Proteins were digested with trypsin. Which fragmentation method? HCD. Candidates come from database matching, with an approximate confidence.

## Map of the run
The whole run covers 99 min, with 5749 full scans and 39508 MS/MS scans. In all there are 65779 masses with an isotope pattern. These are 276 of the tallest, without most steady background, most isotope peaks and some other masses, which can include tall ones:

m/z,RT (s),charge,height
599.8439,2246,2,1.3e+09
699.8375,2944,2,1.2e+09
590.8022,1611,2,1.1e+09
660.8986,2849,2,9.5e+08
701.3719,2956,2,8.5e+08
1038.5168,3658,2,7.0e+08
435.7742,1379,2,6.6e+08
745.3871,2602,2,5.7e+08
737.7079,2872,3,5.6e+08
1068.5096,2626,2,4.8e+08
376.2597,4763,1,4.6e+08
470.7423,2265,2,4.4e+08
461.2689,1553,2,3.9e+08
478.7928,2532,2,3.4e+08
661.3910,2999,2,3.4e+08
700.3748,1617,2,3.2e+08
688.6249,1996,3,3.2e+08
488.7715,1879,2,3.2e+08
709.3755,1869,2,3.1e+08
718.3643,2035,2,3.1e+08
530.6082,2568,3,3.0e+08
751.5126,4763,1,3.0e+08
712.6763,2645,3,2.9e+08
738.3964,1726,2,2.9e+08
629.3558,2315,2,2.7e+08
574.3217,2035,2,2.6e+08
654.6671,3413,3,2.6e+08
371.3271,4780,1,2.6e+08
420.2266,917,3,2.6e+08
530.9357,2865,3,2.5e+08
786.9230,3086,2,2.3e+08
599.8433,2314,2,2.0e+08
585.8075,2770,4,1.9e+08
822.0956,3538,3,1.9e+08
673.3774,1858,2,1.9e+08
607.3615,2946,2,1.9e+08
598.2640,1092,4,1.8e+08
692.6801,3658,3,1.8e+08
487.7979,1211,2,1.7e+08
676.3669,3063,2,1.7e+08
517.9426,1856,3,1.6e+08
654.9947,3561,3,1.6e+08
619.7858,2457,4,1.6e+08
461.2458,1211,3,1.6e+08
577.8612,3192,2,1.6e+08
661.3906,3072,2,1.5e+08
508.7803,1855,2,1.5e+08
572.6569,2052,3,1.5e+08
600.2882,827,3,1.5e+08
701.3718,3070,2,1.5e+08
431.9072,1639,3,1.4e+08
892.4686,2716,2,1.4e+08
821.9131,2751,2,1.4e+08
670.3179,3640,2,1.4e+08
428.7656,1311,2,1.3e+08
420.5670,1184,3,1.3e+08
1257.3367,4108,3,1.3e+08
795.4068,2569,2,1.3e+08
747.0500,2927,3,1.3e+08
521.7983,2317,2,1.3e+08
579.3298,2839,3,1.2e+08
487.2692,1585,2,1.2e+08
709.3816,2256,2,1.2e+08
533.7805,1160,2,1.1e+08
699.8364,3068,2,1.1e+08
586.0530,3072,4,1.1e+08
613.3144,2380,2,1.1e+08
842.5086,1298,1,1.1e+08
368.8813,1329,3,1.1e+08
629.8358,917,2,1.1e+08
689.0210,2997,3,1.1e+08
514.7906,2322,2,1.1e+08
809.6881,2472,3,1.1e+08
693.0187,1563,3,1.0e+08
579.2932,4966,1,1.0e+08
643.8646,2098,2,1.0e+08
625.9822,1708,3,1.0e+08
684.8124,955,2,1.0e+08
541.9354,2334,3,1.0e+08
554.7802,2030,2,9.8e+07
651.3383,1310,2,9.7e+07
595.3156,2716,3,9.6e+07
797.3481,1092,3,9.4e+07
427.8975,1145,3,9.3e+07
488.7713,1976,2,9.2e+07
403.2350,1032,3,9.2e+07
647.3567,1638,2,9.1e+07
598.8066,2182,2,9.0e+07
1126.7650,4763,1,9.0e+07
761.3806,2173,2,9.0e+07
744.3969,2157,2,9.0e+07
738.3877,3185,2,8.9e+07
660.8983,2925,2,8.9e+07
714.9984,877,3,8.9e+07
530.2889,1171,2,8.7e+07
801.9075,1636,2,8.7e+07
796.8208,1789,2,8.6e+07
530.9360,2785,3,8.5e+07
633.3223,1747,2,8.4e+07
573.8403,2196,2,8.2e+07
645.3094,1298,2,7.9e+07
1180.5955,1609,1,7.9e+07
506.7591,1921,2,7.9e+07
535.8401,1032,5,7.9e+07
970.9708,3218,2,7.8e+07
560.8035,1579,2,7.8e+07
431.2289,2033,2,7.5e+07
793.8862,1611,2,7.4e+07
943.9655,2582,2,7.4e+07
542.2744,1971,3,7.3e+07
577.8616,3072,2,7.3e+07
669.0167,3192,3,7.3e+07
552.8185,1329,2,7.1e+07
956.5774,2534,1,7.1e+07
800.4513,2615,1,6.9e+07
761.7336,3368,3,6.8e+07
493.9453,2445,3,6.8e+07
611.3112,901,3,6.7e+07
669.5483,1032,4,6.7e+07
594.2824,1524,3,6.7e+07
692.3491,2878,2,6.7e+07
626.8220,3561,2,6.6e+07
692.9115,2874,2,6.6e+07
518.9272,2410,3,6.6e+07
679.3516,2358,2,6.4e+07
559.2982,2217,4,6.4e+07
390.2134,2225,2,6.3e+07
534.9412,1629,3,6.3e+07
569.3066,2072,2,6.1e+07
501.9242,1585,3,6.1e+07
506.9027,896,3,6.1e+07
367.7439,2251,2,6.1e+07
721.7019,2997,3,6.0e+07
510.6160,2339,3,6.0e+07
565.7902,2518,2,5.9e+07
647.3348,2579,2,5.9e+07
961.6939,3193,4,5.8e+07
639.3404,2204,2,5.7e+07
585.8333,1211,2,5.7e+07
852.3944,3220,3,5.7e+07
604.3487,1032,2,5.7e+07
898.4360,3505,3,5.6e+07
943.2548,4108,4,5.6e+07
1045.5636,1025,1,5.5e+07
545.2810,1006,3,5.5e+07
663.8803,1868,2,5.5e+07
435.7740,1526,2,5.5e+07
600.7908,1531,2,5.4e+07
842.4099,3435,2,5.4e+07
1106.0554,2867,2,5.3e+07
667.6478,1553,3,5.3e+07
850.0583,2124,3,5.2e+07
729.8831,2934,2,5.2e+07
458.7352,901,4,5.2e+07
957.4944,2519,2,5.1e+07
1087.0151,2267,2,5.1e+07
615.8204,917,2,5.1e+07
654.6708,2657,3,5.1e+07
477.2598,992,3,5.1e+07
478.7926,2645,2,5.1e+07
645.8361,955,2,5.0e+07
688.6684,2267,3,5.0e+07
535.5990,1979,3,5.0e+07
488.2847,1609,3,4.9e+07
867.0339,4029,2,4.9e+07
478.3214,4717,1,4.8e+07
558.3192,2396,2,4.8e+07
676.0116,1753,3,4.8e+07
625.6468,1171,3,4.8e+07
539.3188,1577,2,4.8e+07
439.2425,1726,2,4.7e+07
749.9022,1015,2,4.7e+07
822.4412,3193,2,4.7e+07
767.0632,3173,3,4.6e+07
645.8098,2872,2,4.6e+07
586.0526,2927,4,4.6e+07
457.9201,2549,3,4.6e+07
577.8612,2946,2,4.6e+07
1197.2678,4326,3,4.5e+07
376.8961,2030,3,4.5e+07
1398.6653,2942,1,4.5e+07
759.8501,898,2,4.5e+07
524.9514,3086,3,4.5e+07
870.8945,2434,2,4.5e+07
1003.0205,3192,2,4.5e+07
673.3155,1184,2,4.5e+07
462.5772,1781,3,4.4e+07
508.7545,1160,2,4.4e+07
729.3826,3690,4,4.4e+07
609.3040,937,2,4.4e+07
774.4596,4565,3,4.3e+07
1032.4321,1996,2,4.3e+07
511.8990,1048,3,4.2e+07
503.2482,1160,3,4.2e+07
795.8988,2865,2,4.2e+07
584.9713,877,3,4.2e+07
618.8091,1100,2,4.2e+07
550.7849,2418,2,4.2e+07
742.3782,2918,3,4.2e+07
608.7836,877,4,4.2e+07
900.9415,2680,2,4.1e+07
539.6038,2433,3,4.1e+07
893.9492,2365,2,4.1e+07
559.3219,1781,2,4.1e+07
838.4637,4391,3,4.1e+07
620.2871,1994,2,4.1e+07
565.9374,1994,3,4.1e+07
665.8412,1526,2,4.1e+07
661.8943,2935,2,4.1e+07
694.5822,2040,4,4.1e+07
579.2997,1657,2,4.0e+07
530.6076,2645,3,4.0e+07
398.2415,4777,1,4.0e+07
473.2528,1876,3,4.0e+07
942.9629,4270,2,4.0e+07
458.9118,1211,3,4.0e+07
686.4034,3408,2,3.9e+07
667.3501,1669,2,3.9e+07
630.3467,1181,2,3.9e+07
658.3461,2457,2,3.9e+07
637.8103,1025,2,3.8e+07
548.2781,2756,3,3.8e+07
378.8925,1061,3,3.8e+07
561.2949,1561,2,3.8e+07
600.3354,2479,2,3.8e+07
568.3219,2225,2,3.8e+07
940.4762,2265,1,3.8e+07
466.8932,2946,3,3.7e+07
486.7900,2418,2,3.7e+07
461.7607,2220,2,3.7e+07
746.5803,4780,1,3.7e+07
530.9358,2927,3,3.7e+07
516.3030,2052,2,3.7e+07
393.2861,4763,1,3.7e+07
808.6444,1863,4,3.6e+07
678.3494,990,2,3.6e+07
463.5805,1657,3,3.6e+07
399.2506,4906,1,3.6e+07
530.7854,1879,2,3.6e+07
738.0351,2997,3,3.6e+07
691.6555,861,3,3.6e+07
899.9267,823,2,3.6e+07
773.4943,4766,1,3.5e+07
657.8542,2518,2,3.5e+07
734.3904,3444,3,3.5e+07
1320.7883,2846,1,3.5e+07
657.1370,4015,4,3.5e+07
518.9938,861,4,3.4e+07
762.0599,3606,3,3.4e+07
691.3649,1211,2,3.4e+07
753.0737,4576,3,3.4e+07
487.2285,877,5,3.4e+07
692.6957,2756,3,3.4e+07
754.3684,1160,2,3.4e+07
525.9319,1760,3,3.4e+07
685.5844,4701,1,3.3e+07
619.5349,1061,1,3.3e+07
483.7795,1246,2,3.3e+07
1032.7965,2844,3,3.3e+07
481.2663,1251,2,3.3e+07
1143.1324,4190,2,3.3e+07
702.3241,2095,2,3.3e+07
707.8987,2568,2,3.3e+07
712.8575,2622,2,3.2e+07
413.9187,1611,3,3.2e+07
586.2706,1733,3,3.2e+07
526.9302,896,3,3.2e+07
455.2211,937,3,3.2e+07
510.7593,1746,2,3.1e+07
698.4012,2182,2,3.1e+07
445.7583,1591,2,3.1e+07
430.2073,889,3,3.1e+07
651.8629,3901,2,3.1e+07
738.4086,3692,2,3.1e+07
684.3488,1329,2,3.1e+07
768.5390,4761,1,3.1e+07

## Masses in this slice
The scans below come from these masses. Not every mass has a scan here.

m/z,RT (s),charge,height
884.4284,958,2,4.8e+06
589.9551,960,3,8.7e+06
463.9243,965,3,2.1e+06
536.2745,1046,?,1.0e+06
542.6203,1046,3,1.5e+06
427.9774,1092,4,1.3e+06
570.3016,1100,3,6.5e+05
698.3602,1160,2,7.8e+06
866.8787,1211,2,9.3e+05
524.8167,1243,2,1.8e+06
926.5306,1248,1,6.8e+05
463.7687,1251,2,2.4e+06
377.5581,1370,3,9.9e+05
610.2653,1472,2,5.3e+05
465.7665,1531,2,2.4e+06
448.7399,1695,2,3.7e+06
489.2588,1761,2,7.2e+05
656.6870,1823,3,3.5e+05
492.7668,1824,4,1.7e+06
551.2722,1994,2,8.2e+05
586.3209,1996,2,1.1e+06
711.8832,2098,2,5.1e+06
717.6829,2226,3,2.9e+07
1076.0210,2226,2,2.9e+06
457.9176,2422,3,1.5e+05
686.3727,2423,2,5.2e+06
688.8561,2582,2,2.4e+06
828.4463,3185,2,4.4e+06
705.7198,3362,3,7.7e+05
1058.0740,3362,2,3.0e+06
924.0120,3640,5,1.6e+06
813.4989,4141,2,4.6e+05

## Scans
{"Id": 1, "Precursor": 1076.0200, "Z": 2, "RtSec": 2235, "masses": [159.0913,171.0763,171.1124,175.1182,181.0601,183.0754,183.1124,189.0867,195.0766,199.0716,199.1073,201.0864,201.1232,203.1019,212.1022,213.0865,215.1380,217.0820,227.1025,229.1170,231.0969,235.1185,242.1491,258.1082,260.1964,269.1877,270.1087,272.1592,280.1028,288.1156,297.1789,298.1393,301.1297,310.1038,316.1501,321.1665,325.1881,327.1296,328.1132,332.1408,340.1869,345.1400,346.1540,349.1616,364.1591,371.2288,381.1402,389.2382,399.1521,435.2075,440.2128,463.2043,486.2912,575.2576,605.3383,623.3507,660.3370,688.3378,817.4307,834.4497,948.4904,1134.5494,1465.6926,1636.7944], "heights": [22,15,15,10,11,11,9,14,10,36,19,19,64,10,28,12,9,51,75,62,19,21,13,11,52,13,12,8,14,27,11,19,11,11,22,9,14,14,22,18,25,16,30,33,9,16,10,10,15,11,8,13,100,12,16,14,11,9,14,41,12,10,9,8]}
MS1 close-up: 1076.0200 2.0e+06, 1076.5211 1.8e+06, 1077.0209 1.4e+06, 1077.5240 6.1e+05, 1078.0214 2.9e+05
Top candidate: VESEAGLTETWNPNHPELK [99%]
Peak assignments:
159.0913 → W immonium
201.1232 → a2
229.1170 → b2
242.1491 → int(AGL)
258.1082 → int(EAG)
260.1964 → y2
272.1592 → int(GLT)
298.1393 → b3-H2O
316.1501 → b3
340.1869 → int(PEL)
345.1400 → int(SEAG)
349.1616 → int(PNH)
364.1591 → int(HPE)
371.2288 → y3-H2O
389.2382 → y3
463.2043 → int(NPNH)
486.2912 → y4
575.2576 → int(PNHPE)
605.3383 → y5-H2O
623.3507 → y5
688.3378 → int(PNHPEL)
834.4497 → y7
948.4904 → y8
1465.6926 → y12

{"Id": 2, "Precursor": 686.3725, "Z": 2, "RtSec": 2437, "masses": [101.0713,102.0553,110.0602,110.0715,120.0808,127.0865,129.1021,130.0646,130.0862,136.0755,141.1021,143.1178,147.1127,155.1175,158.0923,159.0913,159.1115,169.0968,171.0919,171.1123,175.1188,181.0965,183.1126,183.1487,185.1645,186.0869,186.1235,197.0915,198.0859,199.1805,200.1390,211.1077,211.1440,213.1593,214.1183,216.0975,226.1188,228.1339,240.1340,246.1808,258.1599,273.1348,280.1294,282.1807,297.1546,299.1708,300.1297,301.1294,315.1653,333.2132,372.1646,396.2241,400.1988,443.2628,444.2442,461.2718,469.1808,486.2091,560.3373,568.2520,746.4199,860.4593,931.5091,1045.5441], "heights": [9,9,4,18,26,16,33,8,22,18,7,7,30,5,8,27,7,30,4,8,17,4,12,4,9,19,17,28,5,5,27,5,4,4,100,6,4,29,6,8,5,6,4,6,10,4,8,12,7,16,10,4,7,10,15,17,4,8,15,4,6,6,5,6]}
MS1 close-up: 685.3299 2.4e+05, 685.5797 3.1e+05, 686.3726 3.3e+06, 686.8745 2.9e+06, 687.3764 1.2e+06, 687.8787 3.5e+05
Top candidate: VNINANWVQSVK [99%]
Peak assignments:
101.0713 → Q immonium
129.1021 → y1-H2O
130.0862 → y1-NH3
147.1127 → y1
158.0923 → int(NA-CO)
159.0913 → W immonium
186.0869 → int(NA)
186.1235 → a2
197.0915 → b2-NH3
198.0859 → int(QS-H2O)
200.1390 → int(NI-CO)
214.1183 → b2
216.0975 → int(QS)
228.1339 → int(NI)
246.1808 → y2
273.1348 → int(NW-CO)
297.1546 → int(VQS-H2O)
299.1708 → int(INA)
300.1297 → int(NAN)
301.1294 → int(NW)
315.1653 → int(VQS)
333.2132 → y3
372.1646 → int(ANW)
400.1988 → int(NWV)
443.2628 → y4-H2O
444.2442 → y4-NH3
461.2718 → y4
486.2091 → int(NANW)
560.3373 → y5
746.4199 → y6
860.4593 → y7
1045.5441 → y9

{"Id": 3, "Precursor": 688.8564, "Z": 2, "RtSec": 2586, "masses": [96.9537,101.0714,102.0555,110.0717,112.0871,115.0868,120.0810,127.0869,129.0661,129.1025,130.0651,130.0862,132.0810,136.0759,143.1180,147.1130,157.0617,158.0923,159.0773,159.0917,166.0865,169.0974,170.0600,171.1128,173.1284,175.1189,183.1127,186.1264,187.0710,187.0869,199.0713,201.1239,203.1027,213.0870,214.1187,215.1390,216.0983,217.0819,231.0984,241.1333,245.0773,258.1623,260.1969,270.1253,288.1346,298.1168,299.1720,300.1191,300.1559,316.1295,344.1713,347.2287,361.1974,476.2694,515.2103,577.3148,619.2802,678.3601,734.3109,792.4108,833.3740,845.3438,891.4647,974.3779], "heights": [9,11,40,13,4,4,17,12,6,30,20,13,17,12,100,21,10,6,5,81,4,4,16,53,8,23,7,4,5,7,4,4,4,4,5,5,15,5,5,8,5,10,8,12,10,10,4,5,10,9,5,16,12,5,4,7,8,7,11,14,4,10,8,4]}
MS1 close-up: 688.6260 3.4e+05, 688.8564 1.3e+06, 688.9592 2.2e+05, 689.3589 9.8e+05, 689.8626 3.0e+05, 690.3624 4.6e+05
Top candidate: GLEWVNTTESLK [99%]
Peak assignments:
102.0555 → E immonium
129.1025 → y1-H2O
130.0862 → y1-NH3
143.1180 → a2
147.1130 → y1
159.0917 → W immonium
171.1128 → b2
173.1284 → int(SL-CO)
183.1127 → int(SL-H2O)
199.0713 → int(ES-H2O)
201.1239 → int(SL)
203.1027 → int(TT)
213.0870 → int(TE-H2O)
214.1187 → int(VN)
216.0983 → int(NT)
217.0819 → int(ES)
231.0984 → int(TE)
260.1969 → y2
288.1346 → int(EW-CO)
298.1168 → int(EW-H2O)
300.1559 → b3
316.1295 → int(EW)
347.2287 → y3
476.2694 → y4
577.3148 → y5
678.3601 → y6
792.4108 → y7

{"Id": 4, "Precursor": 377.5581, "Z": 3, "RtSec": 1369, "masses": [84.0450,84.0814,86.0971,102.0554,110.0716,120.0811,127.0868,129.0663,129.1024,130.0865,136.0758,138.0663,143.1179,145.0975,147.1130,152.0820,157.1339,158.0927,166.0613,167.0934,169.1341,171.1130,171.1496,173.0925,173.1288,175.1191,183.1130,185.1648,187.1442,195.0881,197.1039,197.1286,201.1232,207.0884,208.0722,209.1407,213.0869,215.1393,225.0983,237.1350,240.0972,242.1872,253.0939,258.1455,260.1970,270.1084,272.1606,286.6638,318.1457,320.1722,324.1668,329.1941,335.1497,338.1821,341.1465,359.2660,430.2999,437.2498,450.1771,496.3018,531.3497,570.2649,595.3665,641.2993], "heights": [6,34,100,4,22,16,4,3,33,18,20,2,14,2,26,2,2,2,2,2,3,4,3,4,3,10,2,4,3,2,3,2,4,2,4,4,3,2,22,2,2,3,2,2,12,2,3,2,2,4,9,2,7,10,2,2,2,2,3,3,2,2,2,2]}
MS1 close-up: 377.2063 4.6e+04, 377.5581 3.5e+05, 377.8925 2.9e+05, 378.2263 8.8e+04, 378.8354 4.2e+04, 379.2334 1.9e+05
Top candidate: LSHVYTAVLK [99%]
Peak assignments:
84.0814 → K-NH3 immonium
86.0971 → L/I immonium
110.0716 → H immonium
129.1024 → y1-H2O
130.0865 → y1-NH3
136.0758 → Y immonium
143.1179 → int(AV-CO)
145.0975 → int(TA-CO)
147.1130 → y1
171.1130 → int(AV)
173.0925 → int(TA)
173.1288 → a2
183.1130 → b2-H2O
197.1039 → int(SH-CO)
201.1232 → b2
207.0884 → int(SH-H2O)
209.1407 → int(HV-CO)
225.0983 → int(SH)
237.1350 → int(HV)
242.1872 → y2-H2O
260.1970 → y2
272.1606 → int(TAV)
320.1722 → b3-H2O
324.1668 → int(SHV)
338.1821 → b3
359.2660 → y3
430.2999 → y4
437.2498 → b4
531.3497 → y5

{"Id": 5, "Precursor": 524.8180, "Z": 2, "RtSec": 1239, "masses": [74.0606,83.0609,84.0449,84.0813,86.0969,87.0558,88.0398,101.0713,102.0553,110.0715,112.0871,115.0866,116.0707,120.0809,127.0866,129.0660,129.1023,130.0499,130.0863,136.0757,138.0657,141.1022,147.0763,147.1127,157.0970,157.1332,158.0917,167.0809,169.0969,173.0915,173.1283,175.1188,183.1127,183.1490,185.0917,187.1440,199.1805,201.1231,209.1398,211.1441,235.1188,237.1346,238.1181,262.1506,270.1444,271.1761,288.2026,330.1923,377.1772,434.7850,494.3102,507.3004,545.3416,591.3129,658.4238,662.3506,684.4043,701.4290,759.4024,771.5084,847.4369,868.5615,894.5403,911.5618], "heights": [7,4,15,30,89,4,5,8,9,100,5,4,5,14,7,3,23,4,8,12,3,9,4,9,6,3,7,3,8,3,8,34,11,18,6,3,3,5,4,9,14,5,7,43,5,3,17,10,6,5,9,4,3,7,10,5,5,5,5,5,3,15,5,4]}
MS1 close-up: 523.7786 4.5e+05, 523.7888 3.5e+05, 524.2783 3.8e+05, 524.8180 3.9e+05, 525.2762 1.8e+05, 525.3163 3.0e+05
Top candidate: unknown

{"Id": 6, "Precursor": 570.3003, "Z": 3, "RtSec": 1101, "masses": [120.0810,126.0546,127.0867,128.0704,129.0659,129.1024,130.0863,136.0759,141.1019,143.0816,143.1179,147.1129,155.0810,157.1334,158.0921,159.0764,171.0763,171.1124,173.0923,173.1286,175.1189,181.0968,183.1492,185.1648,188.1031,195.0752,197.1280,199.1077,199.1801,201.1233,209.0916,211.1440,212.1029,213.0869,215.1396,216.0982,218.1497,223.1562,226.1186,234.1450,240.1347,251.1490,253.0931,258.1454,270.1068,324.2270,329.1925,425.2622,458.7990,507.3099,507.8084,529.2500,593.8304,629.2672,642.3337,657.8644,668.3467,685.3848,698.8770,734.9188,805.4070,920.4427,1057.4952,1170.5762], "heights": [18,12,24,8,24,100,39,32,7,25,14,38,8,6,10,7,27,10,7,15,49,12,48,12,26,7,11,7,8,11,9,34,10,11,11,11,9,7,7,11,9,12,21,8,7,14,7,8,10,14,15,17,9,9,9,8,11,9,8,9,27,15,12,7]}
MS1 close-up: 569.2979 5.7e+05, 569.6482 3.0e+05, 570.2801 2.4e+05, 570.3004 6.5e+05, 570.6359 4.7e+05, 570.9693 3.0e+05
Top candidate: NTPILLHDHNEHLR [99%]
Peak assignments:
158.0921 → y1-NH3
175.1189 → y1
188.1031 → a2
216.0982 → b2
324.2270 → int(PIL)
425.2622 → y3
529.2500 → y8^2
642.3337 → y10^2
668.3467 → y5
698.8770 → y11^2
805.4070 → y6
1057.4952 → y8
1170.5762 → y9

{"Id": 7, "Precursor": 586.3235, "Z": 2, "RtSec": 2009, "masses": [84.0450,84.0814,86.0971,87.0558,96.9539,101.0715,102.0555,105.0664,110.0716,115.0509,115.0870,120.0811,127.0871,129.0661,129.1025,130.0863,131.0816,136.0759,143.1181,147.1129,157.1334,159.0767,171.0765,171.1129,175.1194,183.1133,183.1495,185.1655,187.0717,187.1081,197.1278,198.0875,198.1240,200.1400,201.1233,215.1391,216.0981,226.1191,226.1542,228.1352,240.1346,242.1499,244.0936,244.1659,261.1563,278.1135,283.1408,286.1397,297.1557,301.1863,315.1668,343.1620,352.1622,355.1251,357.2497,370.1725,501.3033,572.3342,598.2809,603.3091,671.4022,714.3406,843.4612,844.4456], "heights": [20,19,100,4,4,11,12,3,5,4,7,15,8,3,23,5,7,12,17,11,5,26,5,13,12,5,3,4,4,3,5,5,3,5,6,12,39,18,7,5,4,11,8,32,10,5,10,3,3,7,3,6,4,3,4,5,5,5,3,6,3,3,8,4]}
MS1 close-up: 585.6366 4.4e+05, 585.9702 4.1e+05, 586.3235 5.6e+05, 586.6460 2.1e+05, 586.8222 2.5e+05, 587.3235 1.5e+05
Top candidate: TGGLGDVAGSLPK [90%]
Peak assignments:
84.0814 → K-NH3 immonium
86.0971 → L/I immonium
129.1025 → y1-H2O
130.0863 → y1-NH3
131.0816 → a2
147.1129 → y1
159.0767 → b2
198.0875 → b3-H2O
216.0981 → b3
226.1542 → y2-H2O
228.1352 → int(GGL)
244.1659 → y2
286.1397 → int(LGD)
315.1668 → int(VAGS)
343.1620 → int(GLGD)
357.2497 → y3
501.3033 → y5
671.4022 → y7
843.4612 → y9

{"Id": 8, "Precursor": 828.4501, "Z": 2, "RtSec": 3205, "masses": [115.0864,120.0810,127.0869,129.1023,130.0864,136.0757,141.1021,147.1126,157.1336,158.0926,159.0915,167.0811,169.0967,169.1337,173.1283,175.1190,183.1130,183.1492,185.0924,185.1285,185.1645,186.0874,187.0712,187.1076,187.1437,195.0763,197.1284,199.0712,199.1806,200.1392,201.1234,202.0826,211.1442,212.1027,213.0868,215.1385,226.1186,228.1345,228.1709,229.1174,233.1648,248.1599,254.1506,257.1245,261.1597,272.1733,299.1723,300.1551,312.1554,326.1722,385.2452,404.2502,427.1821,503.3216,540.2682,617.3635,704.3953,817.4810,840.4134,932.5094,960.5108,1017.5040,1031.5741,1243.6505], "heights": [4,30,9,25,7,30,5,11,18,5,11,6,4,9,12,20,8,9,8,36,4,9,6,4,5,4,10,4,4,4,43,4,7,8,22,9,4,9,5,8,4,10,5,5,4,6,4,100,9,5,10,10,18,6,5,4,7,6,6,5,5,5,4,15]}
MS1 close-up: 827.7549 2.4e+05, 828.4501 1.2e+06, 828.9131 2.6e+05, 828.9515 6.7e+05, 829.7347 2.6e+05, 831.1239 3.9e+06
Top candidate: IADIPDVDLSNVGVTK [99%]
Peak assignments:
129.1023 → y1-H2O
130.0864 → y1-NH3
147.1126 → y1
157.1336 → a2
185.1285 → b2
248.1599 → y2
300.1551 → b3
312.1554 → int(PDV)
326.1722 → int(DIP)
404.2502 → y4
427.1821 → int(PDVD)
503.3216 → y5
540.2682 → int(PDVDL)
617.3635 → y6
704.3953 → y7
817.4810 → y8
932.5094 → y9
1031.5741 → y10
1243.6505 → y12

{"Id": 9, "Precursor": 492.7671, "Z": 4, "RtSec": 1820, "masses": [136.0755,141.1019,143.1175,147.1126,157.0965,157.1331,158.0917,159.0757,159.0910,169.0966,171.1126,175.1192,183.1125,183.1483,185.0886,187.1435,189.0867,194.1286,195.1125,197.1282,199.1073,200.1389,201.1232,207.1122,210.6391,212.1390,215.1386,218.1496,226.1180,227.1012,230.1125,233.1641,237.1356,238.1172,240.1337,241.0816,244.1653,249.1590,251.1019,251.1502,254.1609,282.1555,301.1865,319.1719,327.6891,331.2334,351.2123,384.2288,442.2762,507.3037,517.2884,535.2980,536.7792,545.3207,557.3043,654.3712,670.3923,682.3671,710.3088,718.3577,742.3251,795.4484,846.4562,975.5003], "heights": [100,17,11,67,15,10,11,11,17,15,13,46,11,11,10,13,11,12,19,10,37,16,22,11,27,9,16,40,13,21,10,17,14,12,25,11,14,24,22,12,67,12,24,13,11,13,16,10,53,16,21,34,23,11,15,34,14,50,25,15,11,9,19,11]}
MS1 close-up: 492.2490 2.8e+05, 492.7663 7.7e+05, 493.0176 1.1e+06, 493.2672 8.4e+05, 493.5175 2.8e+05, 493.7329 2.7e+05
Top candidate: PRPPSFLTPEKEEEIAK [99%]
Peak assignments:
147.1126 → y1
200.1389 → y2-H2O
201.1232 → y2-NH3
218.1496 → y2
237.1356 → b2-NH3
254.1609 → b2
331.2334 → y3
351.2123 → b3
507.3037 → a5
517.2884 → b5-H2O
535.2980 → b5
536.7792 → y9^2
654.3712 → a6
682.3671 → b6
718.3577 → y6
742.3251 → int(PEKEEE)
795.4484 → b7
846.4562 → y7
975.5003 → y8

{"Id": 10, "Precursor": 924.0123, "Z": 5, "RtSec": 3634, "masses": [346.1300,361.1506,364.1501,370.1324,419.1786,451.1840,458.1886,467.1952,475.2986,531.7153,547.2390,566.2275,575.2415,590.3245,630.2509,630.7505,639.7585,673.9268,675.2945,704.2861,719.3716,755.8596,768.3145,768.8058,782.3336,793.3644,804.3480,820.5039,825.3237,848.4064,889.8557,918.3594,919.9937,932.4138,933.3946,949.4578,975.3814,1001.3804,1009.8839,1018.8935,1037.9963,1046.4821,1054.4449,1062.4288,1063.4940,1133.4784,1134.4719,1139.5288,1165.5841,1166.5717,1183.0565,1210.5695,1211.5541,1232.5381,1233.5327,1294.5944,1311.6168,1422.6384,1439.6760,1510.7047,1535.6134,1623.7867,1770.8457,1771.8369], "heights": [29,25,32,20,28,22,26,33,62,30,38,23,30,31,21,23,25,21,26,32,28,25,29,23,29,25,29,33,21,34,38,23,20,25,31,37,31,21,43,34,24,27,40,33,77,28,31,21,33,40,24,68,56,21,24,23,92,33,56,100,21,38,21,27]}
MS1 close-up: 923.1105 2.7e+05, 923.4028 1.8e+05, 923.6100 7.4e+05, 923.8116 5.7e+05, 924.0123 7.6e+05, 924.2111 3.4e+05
Top candidate: unassigned

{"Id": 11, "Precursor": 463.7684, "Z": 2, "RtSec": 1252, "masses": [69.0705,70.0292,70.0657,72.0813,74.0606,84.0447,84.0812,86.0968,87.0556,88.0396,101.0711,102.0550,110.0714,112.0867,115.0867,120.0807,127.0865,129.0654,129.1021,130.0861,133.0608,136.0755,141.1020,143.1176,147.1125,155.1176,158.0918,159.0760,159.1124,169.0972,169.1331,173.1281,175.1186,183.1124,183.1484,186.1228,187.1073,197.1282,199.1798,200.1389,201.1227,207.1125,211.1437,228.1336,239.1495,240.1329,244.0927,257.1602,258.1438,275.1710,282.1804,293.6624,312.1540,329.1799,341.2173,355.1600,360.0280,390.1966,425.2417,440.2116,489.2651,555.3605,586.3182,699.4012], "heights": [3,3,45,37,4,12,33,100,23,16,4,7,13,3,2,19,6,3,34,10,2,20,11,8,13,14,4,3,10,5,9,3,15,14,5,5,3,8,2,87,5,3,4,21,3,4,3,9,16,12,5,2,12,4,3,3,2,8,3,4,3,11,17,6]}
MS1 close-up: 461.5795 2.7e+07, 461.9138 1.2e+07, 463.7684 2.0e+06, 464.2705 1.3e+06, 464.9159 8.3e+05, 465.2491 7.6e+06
Top candidate: NILPVDQK [99%]
Peak assignments:
70.0657 → P immonium
72.0813 → V immonium
84.0447 → Q-NH3 immonium
84.0812 → K-NH3 immonium
86.0968 → L/I immonium
87.0556 → a1
88.0396 → D immonium
101.0711 → Q immonium
129.1021 → y1-H2O
130.0861 → y1-NH3
147.1125 → y1
169.1331 → int(PV-CO)
183.1484 → int(LP-CO)
197.1282 → int(PV)
200.1389 → a2
211.1437 → int(LP)
228.1336 → b2
244.0927 → int(DQ)
257.1602 → y2-H2O
258.1438 → y2-NH3
275.1710 → y2
293.6624 → y5^2
312.1540 → int(PVD)
341.2173 → b3
390.1966 → y3
425.2417 → int(LPVD)
440.2116 → int(PVDQ)
489.2651 → y4
586.3182 → y5
699.4012 → y6

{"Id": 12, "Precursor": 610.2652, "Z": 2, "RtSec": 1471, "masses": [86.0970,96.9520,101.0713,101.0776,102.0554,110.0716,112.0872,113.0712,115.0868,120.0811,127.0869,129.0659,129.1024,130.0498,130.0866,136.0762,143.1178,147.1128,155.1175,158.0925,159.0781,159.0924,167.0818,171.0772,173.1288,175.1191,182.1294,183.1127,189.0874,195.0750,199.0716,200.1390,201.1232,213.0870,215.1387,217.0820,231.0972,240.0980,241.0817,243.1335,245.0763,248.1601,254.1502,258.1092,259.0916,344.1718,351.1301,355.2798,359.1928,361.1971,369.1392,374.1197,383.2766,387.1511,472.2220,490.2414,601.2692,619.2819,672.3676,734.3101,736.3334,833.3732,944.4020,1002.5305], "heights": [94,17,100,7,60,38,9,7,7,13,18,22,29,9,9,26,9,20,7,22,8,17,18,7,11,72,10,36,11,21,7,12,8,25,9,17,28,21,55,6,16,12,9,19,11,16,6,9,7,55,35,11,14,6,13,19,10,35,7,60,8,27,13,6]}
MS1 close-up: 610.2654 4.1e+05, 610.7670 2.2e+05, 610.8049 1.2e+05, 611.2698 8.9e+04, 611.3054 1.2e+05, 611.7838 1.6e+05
Top candidate: EEQVDEEWR [99%]
Peak assignments:
101.0713 → Q immonium
102.0554 → a1
112.0872 → R-NH3 immonium
158.0925 → y1-NH3
159.0924 → W immonium
175.1191 → y1
217.0820 → int(DE-CO)
231.0972 → a2
240.0980 → int(EQ-H2O)
241.0817 → b2-H2O
245.0763 → int(DE)
258.1092 → int(EQ)
259.0916 → b2
344.1718 → y2-NH3
361.1971 → y2
369.1392 → b3-H2O
374.1197 → int(DEE)
387.1511 → b3
490.2414 → y3
601.2692 → y4-H2O
619.2819 → y4
734.3101 → y5
833.3732 → y6
944.4020 → y7-NH3

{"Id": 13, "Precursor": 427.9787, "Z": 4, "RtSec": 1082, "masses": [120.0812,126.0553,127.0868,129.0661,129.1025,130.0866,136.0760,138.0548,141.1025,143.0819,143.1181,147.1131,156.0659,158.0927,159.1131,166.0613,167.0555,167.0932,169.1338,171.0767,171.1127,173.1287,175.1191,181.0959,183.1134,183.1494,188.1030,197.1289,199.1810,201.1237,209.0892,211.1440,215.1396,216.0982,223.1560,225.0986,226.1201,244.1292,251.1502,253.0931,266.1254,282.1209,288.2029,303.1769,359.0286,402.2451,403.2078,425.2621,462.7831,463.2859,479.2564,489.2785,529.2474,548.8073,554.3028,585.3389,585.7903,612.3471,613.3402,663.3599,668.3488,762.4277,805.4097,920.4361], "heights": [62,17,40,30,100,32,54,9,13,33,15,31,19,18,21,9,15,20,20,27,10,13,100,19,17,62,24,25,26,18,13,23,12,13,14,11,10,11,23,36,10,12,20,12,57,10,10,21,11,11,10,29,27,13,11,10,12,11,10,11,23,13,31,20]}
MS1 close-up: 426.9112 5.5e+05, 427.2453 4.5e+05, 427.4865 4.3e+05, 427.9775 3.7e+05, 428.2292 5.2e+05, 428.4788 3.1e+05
Same neutral mass as scan 6, at another charge and at about the same time. Shared peaks include scan 6's b2, y1, y3, y5, y6 and y8^2.
Top candidate: NTPILLHDHNEHLR [99%]
Peak assignments:
158.0927 → y1-NH3
175.1191 → y1
188.1030 → a2
216.0982 → b2
288.2029 → y2
403.2078 → y6^2
425.2621 → y3
529.2474 → y8^2
554.3028 → y4
585.7903 → y9^2
668.3488 → y5
805.4097 → y6
920.4361 → y7

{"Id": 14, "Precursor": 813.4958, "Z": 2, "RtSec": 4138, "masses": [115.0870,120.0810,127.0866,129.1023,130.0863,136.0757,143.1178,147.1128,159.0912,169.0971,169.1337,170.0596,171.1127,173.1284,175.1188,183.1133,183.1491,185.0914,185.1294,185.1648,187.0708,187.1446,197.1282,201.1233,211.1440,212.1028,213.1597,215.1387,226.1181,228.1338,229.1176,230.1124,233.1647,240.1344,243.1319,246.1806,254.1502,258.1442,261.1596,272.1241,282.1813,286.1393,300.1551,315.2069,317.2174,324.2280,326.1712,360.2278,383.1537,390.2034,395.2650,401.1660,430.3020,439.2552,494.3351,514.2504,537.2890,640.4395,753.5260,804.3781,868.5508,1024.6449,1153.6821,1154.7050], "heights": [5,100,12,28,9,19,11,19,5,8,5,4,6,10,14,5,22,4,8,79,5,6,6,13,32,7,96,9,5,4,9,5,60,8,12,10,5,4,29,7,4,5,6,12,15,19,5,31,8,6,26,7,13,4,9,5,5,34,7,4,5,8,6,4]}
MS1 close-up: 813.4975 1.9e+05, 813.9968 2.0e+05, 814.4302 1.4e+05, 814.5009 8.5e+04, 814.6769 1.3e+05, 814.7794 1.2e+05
Top candidate: VIFIEGVDIPIIAVK [99%]
Peak assignments:
120.0810 → F immonium
129.1023 → y1-H2O
130.0863 → y1-NH3
143.1178 → int(AV-CO)
147.1128 → y1
171.1127 → int(AV)
183.1491 → int(IP-CO)
185.1294 → int(IA)
185.1648 → a2
187.0708 → int(EG)
201.1233 → int(DI-CO)
211.1440 → int(IP)
213.1597 → b2
215.1387 → int(IE-CO)
229.1176 → int(DI)
233.1647 → int(IF-CO)
243.1319 → int(IE)
246.1806 → y2
261.1596 → int(IF)
272.1241 → int(GVD)
286.1393 → int(EGV)
300.1551 → int(IEG)
317.2174 → y3
324.2280 → int(IPI)
326.1712 → int(DIP)
360.2278 → b3
390.2034 → int(FIE)
395.2650 → int(PIIA)
401.1660 → int(EGVD)
430.3020 → y4
439.2552 → int(DIPI)
494.3351 → int(PIIAV)
640.4395 → y6
753.5260 → y7
868.5508 → y8
1024.6449 → y10
1153.6821 → y11

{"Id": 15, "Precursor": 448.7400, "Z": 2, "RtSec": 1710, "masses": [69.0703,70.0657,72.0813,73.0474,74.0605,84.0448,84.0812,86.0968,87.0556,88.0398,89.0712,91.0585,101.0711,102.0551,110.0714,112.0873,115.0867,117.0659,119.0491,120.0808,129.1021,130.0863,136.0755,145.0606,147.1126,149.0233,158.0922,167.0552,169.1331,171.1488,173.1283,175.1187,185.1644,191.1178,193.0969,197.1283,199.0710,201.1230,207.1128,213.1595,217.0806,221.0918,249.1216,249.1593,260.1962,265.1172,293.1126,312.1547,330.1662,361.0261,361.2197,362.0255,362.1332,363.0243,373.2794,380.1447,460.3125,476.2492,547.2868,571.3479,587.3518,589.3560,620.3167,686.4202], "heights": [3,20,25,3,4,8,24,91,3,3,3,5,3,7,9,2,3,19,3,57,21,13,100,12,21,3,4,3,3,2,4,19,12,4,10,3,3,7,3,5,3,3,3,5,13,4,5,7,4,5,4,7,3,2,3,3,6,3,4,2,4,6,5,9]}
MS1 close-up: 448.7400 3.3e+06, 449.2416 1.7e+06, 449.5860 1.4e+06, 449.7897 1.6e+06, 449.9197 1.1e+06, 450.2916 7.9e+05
Top candidate: SGYESLLK [99%]
Peak assignments:
84.0448 → E-H2O immonium
84.0812 → K-NH3 immonium
86.0968 → L/I immonium
102.0551 → E immonium
117.0659 → a2
129.1021 → y1-H2O
130.0863 → y1-NH3
136.0755 → Y immonium
145.0606 → b2
147.1126 → y1
173.1283 → int(SL-CO)
193.0969 → int(GY-CO)
199.0710 → int(ES-H2O)
201.1230 → int(SL)
217.0806 → int(ES)
221.0918 → int(GY)
260.1962 → y2
265.1172 → int(YE-CO)
293.1126 → int(YE)
312.1547 → int(ESL-H2O)
330.1662 → int(ESL)
362.1332 → int(YES-H2O)
373.2794 → y3
380.1447 → int(YES)
460.3125 → y4
571.3479 → y5-H2O
589.3560 → y5

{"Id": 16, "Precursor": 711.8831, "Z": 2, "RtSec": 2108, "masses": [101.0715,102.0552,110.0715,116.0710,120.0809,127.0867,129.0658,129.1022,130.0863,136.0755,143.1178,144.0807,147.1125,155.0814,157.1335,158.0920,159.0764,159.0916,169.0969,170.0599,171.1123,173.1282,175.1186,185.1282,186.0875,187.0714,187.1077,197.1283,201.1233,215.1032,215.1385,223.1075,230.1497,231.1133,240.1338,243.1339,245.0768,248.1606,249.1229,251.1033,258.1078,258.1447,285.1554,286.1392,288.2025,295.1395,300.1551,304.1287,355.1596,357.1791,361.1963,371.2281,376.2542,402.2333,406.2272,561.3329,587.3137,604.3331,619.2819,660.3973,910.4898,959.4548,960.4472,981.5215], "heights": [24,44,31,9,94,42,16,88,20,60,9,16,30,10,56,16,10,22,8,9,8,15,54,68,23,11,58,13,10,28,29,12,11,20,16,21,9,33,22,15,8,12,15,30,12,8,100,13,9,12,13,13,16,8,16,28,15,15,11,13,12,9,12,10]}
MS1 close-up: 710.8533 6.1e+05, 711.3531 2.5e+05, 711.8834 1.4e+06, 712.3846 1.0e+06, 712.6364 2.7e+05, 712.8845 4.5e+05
Top candidate: unassigned

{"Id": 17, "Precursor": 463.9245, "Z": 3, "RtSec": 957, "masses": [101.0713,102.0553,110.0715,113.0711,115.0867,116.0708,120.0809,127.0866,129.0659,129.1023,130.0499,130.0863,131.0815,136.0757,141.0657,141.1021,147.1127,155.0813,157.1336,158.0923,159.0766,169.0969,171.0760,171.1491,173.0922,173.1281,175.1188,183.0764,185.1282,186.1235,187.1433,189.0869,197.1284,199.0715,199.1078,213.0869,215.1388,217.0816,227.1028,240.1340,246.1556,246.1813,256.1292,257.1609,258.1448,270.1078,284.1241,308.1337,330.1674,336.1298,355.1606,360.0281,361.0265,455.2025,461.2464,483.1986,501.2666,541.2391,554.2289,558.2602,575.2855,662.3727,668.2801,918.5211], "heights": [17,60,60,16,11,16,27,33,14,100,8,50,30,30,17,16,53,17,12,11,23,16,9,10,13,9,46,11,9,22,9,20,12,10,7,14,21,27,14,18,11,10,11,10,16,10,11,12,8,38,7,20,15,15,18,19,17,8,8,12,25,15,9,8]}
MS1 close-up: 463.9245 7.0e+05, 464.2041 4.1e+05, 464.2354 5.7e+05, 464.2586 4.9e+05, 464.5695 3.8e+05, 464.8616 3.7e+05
Top candidate: ASELAAK(cam)SVETVK [40%]; else anything else [60%]
Peak assignments:
102.0553 → E immonium
129.1023 → y1-H2O
130.0863 → y1-NH3
131.0815 → a2
141.0657 → b2-H2O
147.1127 → y1
159.0766 → b2
246.1813 → y2
270.1078 → b3-H2O
662.3727 → y6
918.5211 → y8

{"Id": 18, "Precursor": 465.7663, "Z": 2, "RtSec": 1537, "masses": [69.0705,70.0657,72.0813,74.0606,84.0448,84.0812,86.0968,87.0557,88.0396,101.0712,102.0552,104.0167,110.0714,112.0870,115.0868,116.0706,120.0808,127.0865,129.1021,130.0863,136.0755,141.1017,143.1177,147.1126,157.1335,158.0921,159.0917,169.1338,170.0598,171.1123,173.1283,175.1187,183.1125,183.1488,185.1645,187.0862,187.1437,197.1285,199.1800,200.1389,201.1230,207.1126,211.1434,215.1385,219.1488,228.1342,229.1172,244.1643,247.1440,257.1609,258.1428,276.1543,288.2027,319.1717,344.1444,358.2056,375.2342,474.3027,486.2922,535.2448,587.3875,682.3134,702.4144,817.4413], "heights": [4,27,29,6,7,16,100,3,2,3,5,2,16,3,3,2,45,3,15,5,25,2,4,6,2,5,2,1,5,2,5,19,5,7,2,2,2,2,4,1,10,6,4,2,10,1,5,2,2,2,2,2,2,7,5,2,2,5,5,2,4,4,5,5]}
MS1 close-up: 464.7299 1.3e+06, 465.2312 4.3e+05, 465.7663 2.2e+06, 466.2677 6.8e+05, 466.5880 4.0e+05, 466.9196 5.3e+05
Top candidate: IDDIVTVR [99%]
Peak assignments:
72.0813 → V immonium
74.0606 → T immonium
86.0968 → L/I immonium
88.0396 → D immonium
112.0870 → R-NH3 immonium
158.0921 → y1-NH3
175.1187 → y1
201.1230 → a2
229.1172 → b2
257.1609 → y2-NH3
344.1444 → b3
358.2056 → y3-NH3
375.2342 → y3
474.3027 → y4
587.3875 → y5
702.4144 → y6
817.4413 → y7

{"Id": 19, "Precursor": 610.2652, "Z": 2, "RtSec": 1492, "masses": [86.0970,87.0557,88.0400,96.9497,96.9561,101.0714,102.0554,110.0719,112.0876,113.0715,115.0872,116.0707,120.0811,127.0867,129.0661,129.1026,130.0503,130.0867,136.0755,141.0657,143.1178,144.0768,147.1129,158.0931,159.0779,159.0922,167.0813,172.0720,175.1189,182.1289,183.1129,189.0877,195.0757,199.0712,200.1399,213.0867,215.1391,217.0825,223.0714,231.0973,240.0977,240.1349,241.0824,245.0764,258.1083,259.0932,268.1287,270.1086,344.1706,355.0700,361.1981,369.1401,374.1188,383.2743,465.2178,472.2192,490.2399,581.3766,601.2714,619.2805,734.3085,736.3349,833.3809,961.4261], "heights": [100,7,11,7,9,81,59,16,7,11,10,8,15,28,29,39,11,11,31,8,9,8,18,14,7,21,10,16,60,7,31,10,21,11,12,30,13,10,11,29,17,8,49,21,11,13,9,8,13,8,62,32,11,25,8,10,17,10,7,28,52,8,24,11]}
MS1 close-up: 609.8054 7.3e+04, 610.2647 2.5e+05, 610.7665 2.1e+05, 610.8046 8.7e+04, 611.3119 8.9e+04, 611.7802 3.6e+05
Same precursor as scan 12 and at about the same time. The peaks in common include scan 12's b2, y1, y2, y3, y4, y5 and y6.
Top candidate: EEQVDEEWR [99%]
Peak assignments:
88.0400 → D immonium
101.0714 → Q immonium
102.0554 → a1
112.0876 → R-NH3 immonium
158.0931 → y1-NH3
159.0922 → W immonium
175.1189 → y1
231.0973 → a2
241.0824 → b2-H2O
259.0932 → b2
344.1706 → y2-NH3
361.1981 → y2
369.1401 → b3-H2O
374.1188 → int(DEE)
472.2192 → y7-H2O^2
490.2399 → y3
601.2714 → y4-H2O
619.2805 → y4
734.3085 → y5
833.3809 → y6
961.4261 → y7

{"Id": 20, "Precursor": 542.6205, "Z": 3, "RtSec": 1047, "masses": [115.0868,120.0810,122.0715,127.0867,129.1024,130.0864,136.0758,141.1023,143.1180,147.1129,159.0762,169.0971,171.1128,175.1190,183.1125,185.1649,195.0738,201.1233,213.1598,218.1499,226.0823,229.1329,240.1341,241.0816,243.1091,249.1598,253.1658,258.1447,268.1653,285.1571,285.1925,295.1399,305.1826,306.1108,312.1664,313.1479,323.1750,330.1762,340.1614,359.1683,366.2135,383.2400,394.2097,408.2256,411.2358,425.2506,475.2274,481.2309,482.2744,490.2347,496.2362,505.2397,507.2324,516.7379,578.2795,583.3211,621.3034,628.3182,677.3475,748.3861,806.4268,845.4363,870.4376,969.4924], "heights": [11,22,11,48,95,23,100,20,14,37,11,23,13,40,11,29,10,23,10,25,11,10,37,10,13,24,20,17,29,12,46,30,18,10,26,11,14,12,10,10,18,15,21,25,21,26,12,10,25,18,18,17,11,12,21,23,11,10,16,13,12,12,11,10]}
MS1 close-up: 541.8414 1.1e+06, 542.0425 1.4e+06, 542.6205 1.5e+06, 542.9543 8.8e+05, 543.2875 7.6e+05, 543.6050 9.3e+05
Top candidate: LRPDTPTPAVASDGTK [99%]
Peak assignments:
127.0867 → b2-NH3^2
129.1024 → y1-H2O
130.0864 → y1-NH3
147.1129 → y1
175.1190 → b3-H2O^2
240.1341 → int(VAS-H2O)
253.1658 → b2-NH3
258.1447 → int(VAS)
268.1653 → int(PAV)
305.1826 → y3
330.1762 → y7-H2O^2
482.2744 → b4
578.2795 → y6
583.3211 → b5
621.3034 → y13-H2O^2
677.3475 → y7
748.3861 → y8
845.4363 → y9

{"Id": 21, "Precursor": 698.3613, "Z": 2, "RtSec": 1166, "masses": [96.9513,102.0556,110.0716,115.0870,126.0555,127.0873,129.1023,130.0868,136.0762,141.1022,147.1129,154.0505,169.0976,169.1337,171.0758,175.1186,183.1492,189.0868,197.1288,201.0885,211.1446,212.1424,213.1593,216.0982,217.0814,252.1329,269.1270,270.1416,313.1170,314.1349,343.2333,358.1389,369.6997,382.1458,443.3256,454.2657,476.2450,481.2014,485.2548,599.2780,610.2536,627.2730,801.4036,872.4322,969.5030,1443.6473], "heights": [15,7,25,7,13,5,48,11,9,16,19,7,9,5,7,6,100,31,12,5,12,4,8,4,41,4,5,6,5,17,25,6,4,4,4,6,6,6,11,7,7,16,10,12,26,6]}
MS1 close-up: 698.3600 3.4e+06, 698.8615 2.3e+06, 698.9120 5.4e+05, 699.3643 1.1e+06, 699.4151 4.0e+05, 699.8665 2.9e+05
Top candidate: SEPIPATNNEPVK [99%]
Peak assignments:
102.0556 → E immonium
129.1023 → y1-H2O
130.0868 → y1-NH3
147.1129 → y1
189.0868 → a2
217.0814 → b2
314.1349 → b3
343.2333 → y3
454.2657 → y4-H2O
476.2450 → y9-H2O^2
485.2548 → y9^2
627.2730 → int(PATNNE)
801.4036 → y7
872.4322 → y8
969.5030 → y9

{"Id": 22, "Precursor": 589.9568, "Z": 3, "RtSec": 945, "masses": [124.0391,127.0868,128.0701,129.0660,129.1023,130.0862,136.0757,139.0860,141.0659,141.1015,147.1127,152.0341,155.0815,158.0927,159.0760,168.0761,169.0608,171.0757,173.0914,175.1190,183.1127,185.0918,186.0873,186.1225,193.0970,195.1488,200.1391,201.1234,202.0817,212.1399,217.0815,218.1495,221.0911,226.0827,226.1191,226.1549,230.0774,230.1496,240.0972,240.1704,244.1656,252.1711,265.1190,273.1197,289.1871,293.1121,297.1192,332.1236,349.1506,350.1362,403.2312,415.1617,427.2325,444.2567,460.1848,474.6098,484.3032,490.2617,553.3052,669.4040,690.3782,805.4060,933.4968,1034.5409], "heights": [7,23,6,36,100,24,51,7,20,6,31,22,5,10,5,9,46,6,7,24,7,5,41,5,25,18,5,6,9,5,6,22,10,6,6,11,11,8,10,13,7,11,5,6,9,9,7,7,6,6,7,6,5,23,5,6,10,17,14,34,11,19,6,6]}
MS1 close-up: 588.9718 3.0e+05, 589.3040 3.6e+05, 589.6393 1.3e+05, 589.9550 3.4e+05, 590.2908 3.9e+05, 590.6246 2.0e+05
Top candidate: GQQGYEATKDTVSNAAK [99%]
Peak assignments:
129.1023 → y1-H2O
130.0862 → y1-NH3
136.0757 → Y immonium
147.1127 → y1
158.0927 → a2
168.0761 → b2-H2O
169.0608 → b2-NH3
186.0873 → b2
200.1391 → y2-H2O
201.1234 → y2-NH3
218.1495 → y2
273.1197 → int(SNA)
289.1871 → y3
297.1192 → b3-NH3
332.1236 → int(GYE-H2O)
349.1506 → int(QGY)
350.1362 → int(GYE)
403.2312 → y4
490.2617 → y5
690.3782 → y7
805.4060 → y8
933.4968 → y9
1034.5409 → y10

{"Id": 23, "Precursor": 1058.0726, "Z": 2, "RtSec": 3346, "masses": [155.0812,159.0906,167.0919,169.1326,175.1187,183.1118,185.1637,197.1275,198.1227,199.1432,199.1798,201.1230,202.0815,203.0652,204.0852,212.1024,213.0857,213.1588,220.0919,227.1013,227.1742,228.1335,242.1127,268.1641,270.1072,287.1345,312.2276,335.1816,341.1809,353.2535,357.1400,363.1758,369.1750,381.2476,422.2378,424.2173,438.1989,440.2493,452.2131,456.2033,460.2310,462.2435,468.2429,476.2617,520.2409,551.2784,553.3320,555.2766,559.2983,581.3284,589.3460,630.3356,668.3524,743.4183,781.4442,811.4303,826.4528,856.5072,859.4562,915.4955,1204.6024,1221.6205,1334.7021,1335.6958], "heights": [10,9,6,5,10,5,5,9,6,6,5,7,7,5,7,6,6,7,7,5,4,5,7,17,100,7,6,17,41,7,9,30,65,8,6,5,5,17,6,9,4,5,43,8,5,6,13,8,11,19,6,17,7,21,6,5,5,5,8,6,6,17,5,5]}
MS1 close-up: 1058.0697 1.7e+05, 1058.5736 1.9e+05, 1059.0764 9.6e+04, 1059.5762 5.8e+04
Top candidate: LSPGDVVIIPAGHPVAITASSN [90%]
Peak assignments:
183.1118 → b2-H2O
201.1230 → b2
202.0815 → y2-H2O
203.0652 → y2-NH3
220.0919 → y2
452.2131 → b5-H2O
551.2784 → b6-H2O
781.4442 → b8
859.4562 → y9
1204.6024 → y13-NH3
1221.6205 → y13
1334.7021 → y14
1335.6958 → y14+i

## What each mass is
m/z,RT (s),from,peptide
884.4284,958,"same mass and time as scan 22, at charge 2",GQQGYEATKDTVSNAAK
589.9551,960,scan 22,GQQGYEATKDTVSNAAK
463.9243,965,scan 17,ASELAAK(cam)SVETVK (only a guess)
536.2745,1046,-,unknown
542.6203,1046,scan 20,LRPDTPTPAVASDGTK
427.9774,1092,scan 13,NTPILLHDHNEHLR
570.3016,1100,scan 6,NTPILLHDHNEHLR
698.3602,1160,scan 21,SEPIPATNNEPVK
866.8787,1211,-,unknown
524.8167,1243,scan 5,unknown
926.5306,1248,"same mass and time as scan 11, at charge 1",NILPVDQK
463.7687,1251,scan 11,NILPVDQK
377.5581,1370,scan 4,LSHVYTAVLK
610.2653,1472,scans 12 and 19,EEQVDEEWR
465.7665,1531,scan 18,IDDIVTVR
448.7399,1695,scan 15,SGYESLLK
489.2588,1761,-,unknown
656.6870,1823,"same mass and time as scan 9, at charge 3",PRPPSFLTPEKEEEIAK
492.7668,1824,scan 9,PRPPSFLTPEKEEEIAK
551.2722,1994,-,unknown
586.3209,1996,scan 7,TGGLGDVAGSLPK
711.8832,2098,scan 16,unknown
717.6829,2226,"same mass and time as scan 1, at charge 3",VESEAGLTETWNPNHPELK
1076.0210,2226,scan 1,VESEAGLTETWNPNHPELK
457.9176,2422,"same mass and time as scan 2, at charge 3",VNINANWVQSVK
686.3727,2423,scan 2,VNINANWVQSVK
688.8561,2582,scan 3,GLEWVNTTESLK
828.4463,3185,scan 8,IADIPDVDLSNVGVTK
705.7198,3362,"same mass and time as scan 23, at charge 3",LSPGDVVIIPAGHPVAITASSN
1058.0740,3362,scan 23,LSPGDVVIIPAGHPVAITASSN
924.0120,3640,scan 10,unknown
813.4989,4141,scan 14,VIFIEGVDIPIIAVK